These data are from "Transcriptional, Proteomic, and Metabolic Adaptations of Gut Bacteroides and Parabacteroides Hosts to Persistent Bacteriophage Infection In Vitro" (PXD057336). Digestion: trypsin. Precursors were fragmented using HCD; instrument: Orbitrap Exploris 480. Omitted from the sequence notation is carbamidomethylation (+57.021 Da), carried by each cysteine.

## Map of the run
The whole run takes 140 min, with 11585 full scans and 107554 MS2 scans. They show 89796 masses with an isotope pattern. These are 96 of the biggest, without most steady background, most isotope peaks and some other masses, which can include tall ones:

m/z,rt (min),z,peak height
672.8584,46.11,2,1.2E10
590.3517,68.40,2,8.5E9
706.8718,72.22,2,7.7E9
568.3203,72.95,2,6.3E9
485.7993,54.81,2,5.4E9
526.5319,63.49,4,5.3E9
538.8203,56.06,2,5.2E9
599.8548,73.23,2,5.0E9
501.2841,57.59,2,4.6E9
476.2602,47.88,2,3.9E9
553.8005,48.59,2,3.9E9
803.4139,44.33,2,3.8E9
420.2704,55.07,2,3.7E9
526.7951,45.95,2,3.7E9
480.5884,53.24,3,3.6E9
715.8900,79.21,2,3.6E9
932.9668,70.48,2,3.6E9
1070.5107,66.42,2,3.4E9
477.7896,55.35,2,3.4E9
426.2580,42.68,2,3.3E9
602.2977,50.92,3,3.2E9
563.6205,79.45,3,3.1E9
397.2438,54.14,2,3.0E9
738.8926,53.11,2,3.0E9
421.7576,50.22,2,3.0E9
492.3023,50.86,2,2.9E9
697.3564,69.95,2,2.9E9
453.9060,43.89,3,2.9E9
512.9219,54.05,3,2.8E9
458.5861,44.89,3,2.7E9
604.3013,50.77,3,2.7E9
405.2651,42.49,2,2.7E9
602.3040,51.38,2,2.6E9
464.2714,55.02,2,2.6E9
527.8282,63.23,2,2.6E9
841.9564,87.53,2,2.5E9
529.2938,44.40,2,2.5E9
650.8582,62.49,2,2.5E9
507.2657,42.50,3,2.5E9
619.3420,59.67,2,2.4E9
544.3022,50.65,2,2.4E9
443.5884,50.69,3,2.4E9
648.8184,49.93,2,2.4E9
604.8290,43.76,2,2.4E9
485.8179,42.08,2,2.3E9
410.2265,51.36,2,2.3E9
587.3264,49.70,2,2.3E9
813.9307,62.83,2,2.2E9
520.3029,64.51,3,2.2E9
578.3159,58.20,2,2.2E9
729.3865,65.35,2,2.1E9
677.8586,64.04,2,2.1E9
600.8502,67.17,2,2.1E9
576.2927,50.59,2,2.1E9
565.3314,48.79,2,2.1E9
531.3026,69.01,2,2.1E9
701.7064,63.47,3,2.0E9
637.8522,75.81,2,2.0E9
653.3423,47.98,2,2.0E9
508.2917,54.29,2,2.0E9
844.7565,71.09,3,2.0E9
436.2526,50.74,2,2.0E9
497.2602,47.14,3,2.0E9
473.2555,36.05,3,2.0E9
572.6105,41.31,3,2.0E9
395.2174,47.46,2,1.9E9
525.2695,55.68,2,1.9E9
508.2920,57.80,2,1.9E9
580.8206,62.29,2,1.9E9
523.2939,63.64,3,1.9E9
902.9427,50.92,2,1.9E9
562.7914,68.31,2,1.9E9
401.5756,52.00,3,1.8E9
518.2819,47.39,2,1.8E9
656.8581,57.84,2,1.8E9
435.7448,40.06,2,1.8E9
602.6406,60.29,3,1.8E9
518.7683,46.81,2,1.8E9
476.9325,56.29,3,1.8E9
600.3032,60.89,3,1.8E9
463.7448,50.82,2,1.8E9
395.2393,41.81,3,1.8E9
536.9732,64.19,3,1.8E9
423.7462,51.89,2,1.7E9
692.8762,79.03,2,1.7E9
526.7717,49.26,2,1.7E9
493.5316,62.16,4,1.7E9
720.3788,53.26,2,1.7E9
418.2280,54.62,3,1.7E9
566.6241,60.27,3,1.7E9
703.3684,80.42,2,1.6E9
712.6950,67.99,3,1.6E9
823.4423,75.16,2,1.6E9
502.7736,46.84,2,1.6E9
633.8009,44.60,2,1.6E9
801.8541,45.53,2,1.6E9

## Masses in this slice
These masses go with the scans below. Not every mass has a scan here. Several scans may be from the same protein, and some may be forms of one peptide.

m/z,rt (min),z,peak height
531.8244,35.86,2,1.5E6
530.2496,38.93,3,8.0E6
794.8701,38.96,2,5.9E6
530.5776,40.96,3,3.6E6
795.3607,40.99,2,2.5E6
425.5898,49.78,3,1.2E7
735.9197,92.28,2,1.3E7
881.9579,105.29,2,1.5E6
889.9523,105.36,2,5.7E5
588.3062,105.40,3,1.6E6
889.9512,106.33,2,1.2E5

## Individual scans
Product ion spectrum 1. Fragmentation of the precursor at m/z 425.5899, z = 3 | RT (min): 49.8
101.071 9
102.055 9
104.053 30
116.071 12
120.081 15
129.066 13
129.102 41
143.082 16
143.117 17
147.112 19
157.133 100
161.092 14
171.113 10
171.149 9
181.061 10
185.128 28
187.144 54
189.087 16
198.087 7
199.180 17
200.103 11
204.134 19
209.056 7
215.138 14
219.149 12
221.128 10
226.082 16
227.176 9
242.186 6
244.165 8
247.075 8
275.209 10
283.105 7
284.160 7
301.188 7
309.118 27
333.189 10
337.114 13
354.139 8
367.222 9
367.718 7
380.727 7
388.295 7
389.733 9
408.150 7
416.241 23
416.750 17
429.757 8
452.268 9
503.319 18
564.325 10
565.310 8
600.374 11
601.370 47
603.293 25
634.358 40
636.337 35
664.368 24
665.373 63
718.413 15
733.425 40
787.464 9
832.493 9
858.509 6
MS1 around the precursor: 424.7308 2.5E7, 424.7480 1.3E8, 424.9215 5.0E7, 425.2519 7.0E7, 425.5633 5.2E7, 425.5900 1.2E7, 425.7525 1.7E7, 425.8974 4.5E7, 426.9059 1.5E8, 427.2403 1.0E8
Best match: STLLASVSAAKPK as its M+2 isotope (confidence 0.80)
Source protein: GTPase Obg (obgE, A0A4V1YUP9, Bacteroides intestinalis), if the peptide is right
Annotation:
129.102: y(1)-18
147.112: y(1)
161.092: a(2)
189.087: b(2)
244.165: y(2)
284.160: b(3)-18
301.188: y(6)^2+
429.757: y(9)^2+
601.370: y(6)
787.464: y(8)
858.509: y(9)

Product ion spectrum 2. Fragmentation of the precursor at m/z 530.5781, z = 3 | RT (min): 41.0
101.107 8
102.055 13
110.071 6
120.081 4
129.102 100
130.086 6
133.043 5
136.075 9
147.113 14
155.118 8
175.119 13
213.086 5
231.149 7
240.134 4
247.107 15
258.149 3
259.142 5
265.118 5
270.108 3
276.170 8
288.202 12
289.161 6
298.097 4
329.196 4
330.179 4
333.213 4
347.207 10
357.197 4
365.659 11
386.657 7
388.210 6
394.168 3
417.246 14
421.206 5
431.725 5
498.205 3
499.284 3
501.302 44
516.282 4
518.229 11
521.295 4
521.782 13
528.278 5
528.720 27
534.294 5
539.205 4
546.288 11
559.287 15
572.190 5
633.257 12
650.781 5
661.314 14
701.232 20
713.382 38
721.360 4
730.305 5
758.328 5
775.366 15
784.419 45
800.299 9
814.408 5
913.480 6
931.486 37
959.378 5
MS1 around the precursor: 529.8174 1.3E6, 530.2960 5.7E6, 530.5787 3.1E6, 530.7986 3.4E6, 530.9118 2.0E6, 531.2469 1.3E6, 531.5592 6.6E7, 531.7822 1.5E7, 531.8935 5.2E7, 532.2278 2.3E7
Best match: EKYIPN[+0.9840]GGPDGGDGGR (confidence 0.98)
Source protein: GTPase Obg (obgE, A0A4V1YUP9, Bacteroides intestinalis)
Annotation:
101.107: immonium K
102.055: a(1)
136.075: immonium Y
175.119: y(1)
240.134: b(2)-18
289.161: y(3)
365.659: y(8)^2+
394.168: y(9)^2+
421.206: b(3)
516.282: b(4)-18
518.229: y(6)
528.720: y(12)^2+
534.294: b(4)
633.257: y(7)
730.305: y(8)
959.378: y(11)

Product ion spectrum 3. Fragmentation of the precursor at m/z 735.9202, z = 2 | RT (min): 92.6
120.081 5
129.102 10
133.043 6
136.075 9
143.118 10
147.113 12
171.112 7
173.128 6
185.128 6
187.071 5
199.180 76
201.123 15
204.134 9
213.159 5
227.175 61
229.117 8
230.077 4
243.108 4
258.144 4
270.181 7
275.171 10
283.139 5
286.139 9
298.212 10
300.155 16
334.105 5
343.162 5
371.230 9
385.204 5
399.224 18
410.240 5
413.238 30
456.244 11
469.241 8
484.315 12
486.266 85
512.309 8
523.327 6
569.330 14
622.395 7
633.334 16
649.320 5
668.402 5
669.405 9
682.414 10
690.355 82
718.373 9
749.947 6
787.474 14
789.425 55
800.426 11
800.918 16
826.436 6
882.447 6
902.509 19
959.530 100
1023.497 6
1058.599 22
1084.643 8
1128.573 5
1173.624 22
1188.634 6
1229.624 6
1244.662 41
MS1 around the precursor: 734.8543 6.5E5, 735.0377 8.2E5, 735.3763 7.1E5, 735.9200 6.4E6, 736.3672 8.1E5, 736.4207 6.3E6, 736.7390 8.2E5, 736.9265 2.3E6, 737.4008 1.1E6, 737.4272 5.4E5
Best match: LLADVGLVGFPNAGK (confidence 0.99)
Source protein: GTPase Obg (obgE, A0A4V1YUP9, Bacteroides intestinalis)
Annotation:
120.081: immonium F
129.102: y(1)-18
143.118: GL-28 internal
147.113: y(1)
171.112: GL internal
185.128: LA internal
187.071: AD internal
199.180: a(2)
204.134: y(2)
213.159: LV internal
227.175: b(2)
243.108: NAG internal
258.144: y(3)-17
270.181: VGL internal
275.171: y(3)
283.139: PNA internal
286.139: ADV internal
298.212: b(3)
300.155: LAD internal
343.162: ADVG internal
399.224: LADV internal
413.238: b(4)
469.241: y(5)-17
484.315: a(5)
486.266: y(5)
512.309: b(5)
569.330: b(6)
633.334: y(6)
682.414: b(7)
690.355: y(7)
789.425: y(8)
902.509: y(9)
959.530: y(10)
1058.599: y(11)
1173.624: y(12)
1244.662: y(13)

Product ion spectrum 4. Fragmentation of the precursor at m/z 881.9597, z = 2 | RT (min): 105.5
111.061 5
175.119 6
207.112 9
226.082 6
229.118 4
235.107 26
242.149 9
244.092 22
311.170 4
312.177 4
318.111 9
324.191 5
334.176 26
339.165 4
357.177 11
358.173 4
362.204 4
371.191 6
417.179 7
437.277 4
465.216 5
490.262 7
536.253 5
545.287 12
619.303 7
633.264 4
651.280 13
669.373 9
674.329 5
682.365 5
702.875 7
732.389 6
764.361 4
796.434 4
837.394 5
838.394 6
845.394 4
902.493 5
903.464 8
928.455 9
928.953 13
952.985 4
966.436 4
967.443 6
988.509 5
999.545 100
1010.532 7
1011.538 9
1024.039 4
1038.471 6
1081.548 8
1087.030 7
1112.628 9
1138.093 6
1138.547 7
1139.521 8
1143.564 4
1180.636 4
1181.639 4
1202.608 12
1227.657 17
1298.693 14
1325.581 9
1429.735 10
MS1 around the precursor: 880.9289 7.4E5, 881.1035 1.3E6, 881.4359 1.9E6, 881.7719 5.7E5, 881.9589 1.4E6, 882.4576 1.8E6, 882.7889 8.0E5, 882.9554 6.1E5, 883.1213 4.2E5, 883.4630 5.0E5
Best match: SFVMADIPGIIEGASAGK (confidence 0.99)
Source protein: GTPase Obg (obgE, A0A4V1YUP9, Bacteroides intestinalis)
Annotation:
207.112: a(2)
229.118: DI internal
235.107: b(2)
318.111: MAD internal
334.176: b(3)
362.204: y(4)
371.191: IEGA internal
417.179: VMAD internal
465.216: b(4)
490.262: y(6)
536.253: b(5)
619.303: y(7)
633.264: b(6)-18
651.280: b(6)
732.389: y(8)
764.361: b(7)
902.493: y(10)
999.545: y(11)
1112.628: y(12)
1227.657: y(13)
1298.693: y(14)
1429.735: y(15)
Apparently also in the isolation window: ENIITTNPTTDMEAVSQILQEHR, charge 3, m/z 880.77; its peaks: y(1) 175.119, b(2) 244.092, y(2) 312.177, b(3) 357.177, y(5) 682.365, y(8) 1010.532, y(10) 1180.636

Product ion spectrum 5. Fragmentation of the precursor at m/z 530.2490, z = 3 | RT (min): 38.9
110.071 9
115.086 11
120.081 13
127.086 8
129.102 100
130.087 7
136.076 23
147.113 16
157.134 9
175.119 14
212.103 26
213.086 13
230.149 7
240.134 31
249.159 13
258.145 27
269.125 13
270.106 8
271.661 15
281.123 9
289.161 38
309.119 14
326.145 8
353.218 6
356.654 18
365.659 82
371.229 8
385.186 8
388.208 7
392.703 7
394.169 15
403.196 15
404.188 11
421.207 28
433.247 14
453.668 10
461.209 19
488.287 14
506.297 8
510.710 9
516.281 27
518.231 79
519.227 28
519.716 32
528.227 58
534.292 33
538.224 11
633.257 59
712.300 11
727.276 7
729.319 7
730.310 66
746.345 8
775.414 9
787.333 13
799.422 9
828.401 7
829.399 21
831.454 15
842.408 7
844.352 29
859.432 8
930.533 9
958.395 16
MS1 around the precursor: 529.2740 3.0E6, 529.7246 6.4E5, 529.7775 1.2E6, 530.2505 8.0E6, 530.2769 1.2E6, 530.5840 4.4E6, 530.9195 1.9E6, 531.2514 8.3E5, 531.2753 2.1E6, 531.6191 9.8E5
Relative to scan 2, this peptide measures about 0.99 Da lighter. Recurring here: scan 2's b(4), y(1), y(3), y(6), y(7), y(8), y(8)^2+ and y(9)^2+. Moved by the same mass, divided by the ion's charge: that scan's y(11) to 958.395, y(12)^2+ to 528.227.
Best match: EKYIPNGGPDGGDGGR (confidence 0.99)
Source protein: GTPase Obg (obgE, A0A4V1YUP9, Bacteroides intestinalis)
Annotation:
136.076: immonium Y
175.119: y(1)
212.103: PN internal
213.086: PD internal
230.149: a(2)
240.134: b(2)-18
258.145: b(2)
269.125: PNG internal
270.106: GPD internal
289.161: y(3)
326.145: PNGG internal
356.654: y(8)-18^2+
365.659: y(8)^2+
392.703: b(7)-18^2+
394.169: y(9)^2+
403.196: b(3)-18
404.188: y(4)
421.207: b(3)
461.209: y(5)
506.297: a(4)
516.281: b(4)-18
518.231: y(6)
519.227: y(12)-18^2+
519.716: y(12)-17^2+
528.227: y(12)^2+
534.292: b(4)
538.224: PNGGPD internal
633.257: y(7)
712.300: y(8)-18
730.310: y(8)
787.333: y(9)
842.408: b(8)-17
844.352: y(10)
859.432: b(8)
958.395: y(11)

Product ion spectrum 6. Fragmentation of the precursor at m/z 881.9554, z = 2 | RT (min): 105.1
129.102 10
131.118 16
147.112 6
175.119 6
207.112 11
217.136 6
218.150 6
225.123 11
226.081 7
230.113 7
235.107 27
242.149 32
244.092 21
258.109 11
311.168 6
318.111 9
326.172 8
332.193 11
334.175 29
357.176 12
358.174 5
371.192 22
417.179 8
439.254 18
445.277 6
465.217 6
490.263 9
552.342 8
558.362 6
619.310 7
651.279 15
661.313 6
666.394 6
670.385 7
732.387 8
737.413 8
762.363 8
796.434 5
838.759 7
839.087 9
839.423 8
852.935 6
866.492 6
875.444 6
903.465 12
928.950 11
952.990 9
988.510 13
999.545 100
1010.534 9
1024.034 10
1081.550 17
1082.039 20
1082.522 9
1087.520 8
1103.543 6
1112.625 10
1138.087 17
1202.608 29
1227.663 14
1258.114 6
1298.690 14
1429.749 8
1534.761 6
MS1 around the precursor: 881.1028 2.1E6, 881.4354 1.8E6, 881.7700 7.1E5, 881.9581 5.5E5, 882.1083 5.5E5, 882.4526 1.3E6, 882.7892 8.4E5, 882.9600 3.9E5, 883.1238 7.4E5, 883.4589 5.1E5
The same precursor as scan 4 and at about the same time. The peaks in common include that scan's y(6), y(7), y(8), y(11), y(12), y(13), y(14) and y(15).
Best match: SFVMADIPGIIEGASAGK (confidence 0.99)
Source protein: GTPase Obg (obgE, A0A4V1YUP9, Bacteroides intestinalis)
Annotation:
129.102: y(1)-18
147.112: y(1)
207.112: a(2)
230.113: ASA internal
235.107: b(2)
258.109: EGA internal
318.111: MAD internal
326.172: DIP internal
334.175: b(3)
371.192: IEGA internal
417.179: VMAD internal
465.217: b(4)
490.263: y(6)
619.310: y(7)
651.279: b(6)
732.387: y(8)
999.545: y(11)
1112.625: y(12)
1227.663: y(13)
1298.690: y(14)
1429.749: y(15)

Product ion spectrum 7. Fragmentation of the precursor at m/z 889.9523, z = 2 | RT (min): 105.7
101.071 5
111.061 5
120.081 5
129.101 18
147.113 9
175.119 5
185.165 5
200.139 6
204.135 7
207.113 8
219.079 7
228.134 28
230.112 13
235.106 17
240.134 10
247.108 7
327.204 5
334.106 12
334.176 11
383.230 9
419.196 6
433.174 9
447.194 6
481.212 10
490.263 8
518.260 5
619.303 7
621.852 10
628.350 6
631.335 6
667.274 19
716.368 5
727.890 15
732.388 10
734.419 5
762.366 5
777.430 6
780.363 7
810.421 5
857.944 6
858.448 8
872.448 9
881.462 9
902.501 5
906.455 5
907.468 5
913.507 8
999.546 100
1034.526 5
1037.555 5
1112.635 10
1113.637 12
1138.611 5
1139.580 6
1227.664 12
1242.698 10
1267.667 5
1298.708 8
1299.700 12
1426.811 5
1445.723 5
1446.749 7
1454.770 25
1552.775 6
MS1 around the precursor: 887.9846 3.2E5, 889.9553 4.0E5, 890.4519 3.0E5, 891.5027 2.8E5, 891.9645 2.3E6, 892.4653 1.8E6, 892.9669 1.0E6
Compared with scan 4, this peptide measures about 15.99 Da heavier. Recurring here: scan 4's y(6), y(7), y(8), y(10), y(11), y(12), y(13) and y(14). Moved by the same mass: scan 4's b(4) to 481.212, b(6) to 667.274, b(7) to 780.363, y(15) to 1445.723.
Best match: SFVM[+15.9949]ADIPGIIEGASAGK (confidence 0.99)
Source protein: GTPase Obg (obgE, A0A4V1YUP9, Bacteroides intestinalis)
Annotation:
120.081: immonium F
129.101: y(1)-18
147.113: y(1)
204.135: y(2)
207.113: a(2)
219.079: M[+15.9949]A internal
230.112: ASA internal
235.106: b(2)
334.106: M[+15.9949]AD internal
334.176: b(3)
433.174: VM[+15.9949]AD internal
447.194: M[+15.9949]ADI internal
481.212: b(4)
490.263: y(6)
619.303: y(7)
667.274: b(6)
716.368: b(7)-64
732.388: y(8)
780.363: b(7)
902.501: y(10)
999.546: y(11)
1112.635: y(12)
1113.637: y(12) isotope
1227.664: y(13)
1298.708: y(14)
1299.700: y(14) isotope
1445.723: y(15)

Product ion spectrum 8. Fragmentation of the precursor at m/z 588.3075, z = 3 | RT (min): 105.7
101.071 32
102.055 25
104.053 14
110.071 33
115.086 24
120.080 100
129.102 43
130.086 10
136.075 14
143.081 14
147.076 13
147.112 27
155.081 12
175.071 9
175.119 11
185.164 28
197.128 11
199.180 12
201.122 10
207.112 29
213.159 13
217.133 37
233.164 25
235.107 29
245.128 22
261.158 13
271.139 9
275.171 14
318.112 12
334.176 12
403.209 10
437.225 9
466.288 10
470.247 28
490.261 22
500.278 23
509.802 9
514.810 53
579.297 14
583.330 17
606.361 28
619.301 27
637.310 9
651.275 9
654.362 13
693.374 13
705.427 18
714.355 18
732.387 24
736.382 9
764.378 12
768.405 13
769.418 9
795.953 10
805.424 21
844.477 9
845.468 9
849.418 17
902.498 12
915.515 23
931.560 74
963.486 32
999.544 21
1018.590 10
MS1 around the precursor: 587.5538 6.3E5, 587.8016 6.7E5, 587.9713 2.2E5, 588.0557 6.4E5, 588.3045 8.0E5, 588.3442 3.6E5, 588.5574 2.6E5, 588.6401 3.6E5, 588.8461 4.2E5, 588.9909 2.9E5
Same neutral mass as scan 4, in a different charge state and at about the same time. The peaks in common include that scan's b(2), b(3), b(6), y(6), y(7), y(8), y(10) and y(11).
Best match: SFVMADIPGIIEGASAGK (confidence 0.99)
Source protein: GTPase Obg (obgE, A0A4V1YUP9, Bacteroides intestinalis)
Annotation:
102.055: immonium E
104.053: immonium M
120.080: immonium F
129.102: y(1)-18
130.086: y(1)-17
147.112: y(1)
207.112: a(2)
235.107: b(2)
275.171: y(3)
318.112: MAD internal
334.176: b(3)
490.261: y(6)
500.278: y(11)^2+
619.301: y(7)
651.275: b(6)
732.387: y(8)
845.468: y(9)
902.498: y(10)
999.544: y(11)
Apparently also in the isolation window: AAQLLNDLHVPFEMNALSAHR, charge 4, m/z 587.55; its peaks: b(2) 143.081, y(1) 175.119, b(3) 271.139, y(4) 470.247, y(5) 583.330, y(6) 654.362, y(7) 768.405

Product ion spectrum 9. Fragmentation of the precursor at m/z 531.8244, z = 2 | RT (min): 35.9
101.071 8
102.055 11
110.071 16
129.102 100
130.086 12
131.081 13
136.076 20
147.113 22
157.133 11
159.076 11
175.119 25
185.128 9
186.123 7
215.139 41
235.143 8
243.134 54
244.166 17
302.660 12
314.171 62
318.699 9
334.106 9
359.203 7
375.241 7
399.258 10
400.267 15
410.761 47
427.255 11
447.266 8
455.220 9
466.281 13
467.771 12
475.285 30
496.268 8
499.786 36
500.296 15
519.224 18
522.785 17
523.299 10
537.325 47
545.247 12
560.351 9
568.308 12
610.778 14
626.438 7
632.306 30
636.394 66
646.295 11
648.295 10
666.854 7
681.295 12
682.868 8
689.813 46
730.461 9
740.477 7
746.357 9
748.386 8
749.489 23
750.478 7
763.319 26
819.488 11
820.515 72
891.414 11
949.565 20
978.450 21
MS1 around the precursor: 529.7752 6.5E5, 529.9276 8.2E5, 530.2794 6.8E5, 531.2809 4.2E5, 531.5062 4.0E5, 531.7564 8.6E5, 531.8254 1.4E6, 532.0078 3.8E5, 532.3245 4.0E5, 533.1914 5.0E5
Best match: IEAIVHRPK (confidence 0.99)
Source protein: GTPase Obg (obgE, A0A4V1YUP9, Bacteroides intestinalis)
Annotation:
102.055: immonium E
110.071: immonium H
129.102: y(1)-18
130.086: y(1)-17
147.113: y(1)
157.133: AI-28 internal
185.128: AI internal
215.139: a(2)
243.134: b(2)
244.166: y(2)
314.171: b(3)
318.699: y(5)^2+
375.241: y(6)^2+
399.258: a(4)
400.267: y(3)
410.761: y(7)^2+
427.255: b(4)
466.281: y(8)-18^2+
475.285: y(8)^2+
537.325: y(4)
636.394: y(5)
819.488: b(7)
820.515: y(7)
949.565: y(8)

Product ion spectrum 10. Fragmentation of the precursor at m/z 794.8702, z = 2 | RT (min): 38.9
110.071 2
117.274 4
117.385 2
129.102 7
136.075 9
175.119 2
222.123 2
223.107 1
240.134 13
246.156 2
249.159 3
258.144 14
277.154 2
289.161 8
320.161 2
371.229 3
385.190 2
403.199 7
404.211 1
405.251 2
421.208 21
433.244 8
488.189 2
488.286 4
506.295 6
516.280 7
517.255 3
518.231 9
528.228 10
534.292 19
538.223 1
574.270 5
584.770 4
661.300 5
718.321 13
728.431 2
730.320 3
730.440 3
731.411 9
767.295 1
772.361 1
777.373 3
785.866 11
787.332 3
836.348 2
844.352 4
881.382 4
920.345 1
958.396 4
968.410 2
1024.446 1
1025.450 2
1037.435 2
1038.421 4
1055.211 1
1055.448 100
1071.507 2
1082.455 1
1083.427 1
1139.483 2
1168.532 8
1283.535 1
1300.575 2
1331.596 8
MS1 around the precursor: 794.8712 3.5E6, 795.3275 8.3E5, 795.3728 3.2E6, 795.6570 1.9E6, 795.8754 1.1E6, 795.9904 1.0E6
The same neutral mass as scan 5, in a different charge state and at about the same time. The peaks in common include scan 5's b(4), y(1), y(3), y(6), y(9), y(10), y(11) and y(12)^2+.
Best match: EKYIPNGGPDGGDGGR (confidence 0.99)
Source protein: GTPase Obg (obgE, A0A4V1YUP9, Bacteroides intestinalis)
Annotation:
136.075: immonium Y
175.119: y(1)
240.134: b(2)-18
249.159: YI-28 internal
258.144: b(2)
277.154: YI internal
289.161: y(3)
403.199: b(3)-18
405.251: KYI internal
421.208: b(3)
506.295: a(4)
516.280: b(4)-18
518.231: y(6)
528.228: y(12)^2+
534.292: b(4)
538.223: PNGGPD internal
584.770: y(13)^2+
785.866: precursor-18^2+
787.332: y(9)
844.352: y(10)
958.396: y(11)
1037.435: y(12)-18
1038.421: y(12)-17
1055.448: y(12)
1071.507: b(10)
1168.532: y(13)
1300.575: b(13)
1331.596: y(14)
Apparently also in the isolation window: GGGGGGYGSGGSSYGSGGGSYGSGGGGGGGR, charge 3, m/z 795.32; its peaks: y(8) 574.270, y(9) 661.300, y(10) 718.321, y(11) 881.382, y(12) 968.410, y(14) 1082.455, y(15) 1139.483, y(17) 1283.535

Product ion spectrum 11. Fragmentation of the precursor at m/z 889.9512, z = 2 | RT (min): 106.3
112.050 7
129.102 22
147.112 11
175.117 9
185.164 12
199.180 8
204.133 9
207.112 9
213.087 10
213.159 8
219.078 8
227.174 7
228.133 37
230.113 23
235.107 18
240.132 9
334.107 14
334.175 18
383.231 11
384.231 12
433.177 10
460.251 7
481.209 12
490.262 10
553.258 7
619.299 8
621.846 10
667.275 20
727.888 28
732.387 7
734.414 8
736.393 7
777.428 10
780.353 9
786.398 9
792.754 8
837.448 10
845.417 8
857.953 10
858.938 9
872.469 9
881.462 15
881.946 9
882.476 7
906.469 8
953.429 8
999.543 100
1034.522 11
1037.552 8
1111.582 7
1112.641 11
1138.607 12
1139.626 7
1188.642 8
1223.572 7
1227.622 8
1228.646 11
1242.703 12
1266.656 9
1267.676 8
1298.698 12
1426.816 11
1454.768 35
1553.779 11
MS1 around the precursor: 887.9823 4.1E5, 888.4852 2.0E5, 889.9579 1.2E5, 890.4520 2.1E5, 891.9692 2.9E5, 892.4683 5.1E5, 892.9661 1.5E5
The same precursor as scan 7. Recurring here: scan 7's y(1), y(2), y(6), y(7), y(8), y(11), y(12) and y(14).
Best match: SFVM[+15.9949]ADIPGIIEGASAGK (confidence 0.99)
Source protein: GTPase Obg (obgE, A0A4V1YUP9, Bacteroides intestinalis)
Annotation:
129.102: y(1)-18
147.112: y(1)
204.133: y(2)
207.112: a(2)
230.113: ASA internal
235.107: b(2)
334.107: M[+15.9949]AD internal
334.175: b(3)
433.177: VM[+15.9949]AD internal
481.209: b(4)
490.262: y(6)
619.299: y(7)
667.275: b(6)
732.387: y(8)
780.353: b(7)
857.953: precursor-64^2+
999.543: y(11)
1112.641: y(12)
1298.698: y(14)

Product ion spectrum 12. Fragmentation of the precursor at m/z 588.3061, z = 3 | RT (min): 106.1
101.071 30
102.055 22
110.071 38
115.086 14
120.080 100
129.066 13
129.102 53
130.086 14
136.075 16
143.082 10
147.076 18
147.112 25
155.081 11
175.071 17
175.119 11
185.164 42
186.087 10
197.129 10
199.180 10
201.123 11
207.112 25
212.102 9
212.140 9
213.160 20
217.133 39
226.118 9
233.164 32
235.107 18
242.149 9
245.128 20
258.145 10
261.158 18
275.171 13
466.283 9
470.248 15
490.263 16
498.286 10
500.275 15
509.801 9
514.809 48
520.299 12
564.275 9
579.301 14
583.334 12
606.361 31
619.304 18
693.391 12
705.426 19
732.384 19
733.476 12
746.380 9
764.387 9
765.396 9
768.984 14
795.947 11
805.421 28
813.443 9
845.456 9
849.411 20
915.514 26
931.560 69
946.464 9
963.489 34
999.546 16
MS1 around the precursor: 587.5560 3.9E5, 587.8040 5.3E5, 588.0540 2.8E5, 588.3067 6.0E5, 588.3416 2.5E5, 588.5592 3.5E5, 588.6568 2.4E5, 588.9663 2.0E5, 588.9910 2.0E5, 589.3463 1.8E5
The same neutral mass as scan 6, in a different charge state. The peaks in common include scan 6's b(2), y(1), y(6), y(7), y(8) and y(11).
Best match: SFVMADIPGIIEGASAGK (confidence 0.90)
Source protein: GTPase Obg (obgE, A0A4V1YUP9, Bacteroides intestinalis)
Annotation:
102.055: immonium E
120.080: immonium F
129.102: y(1)-18
130.086: y(1)-17
147.112: y(1)
207.112: a(2)
235.107: b(2)
258.145: y(3)-17
275.171: y(3)
490.263: y(6)
500.275: y(11)^2+
619.304: y(7)
732.384: y(8)
999.546: y(11)

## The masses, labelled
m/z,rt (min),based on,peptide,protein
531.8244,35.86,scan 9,IEAIVHRPK,obgE
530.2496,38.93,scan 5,EKYIPNGGPDGGDGGR,obgE
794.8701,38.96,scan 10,EKYIPNGGPDGGDGGR,obgE
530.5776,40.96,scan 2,EKYIPN[+0.9840]GGPDGGDGGR,obgE
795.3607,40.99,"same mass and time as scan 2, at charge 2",EKYIPN[+0.9840]GGPDGGDGGR,obgE
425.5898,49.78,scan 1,STLLASVSAAKPK as its M+2 isotope (uncertain),"obgE, if the peptide is right"
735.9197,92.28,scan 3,LLADVGLVGFPNAGK,obgE
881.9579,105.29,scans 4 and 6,SFVMADIPGIIEGASAGK,obgE
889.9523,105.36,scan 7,SFVM[+15.9949]ADIPGIIEGASAGK,obgE
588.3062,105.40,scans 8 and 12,SFVMADIPGIIEGASAGK,obgE
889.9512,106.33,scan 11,SFVM[+15.9949]ADIPGIIEGASAGK,obgE

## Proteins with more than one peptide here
- Scans 2, 3, 4, 5, 6, 7, 8, 9, 10, 11 and 12: 4 peptides of GTPase Obg (obgE, A0A4V1YUP9, Bacteroides intestinalis). These scans cover residues 29-44, 161-175, 211-228 and 335-343 of its 390 residues. Scan 1 may belong here too.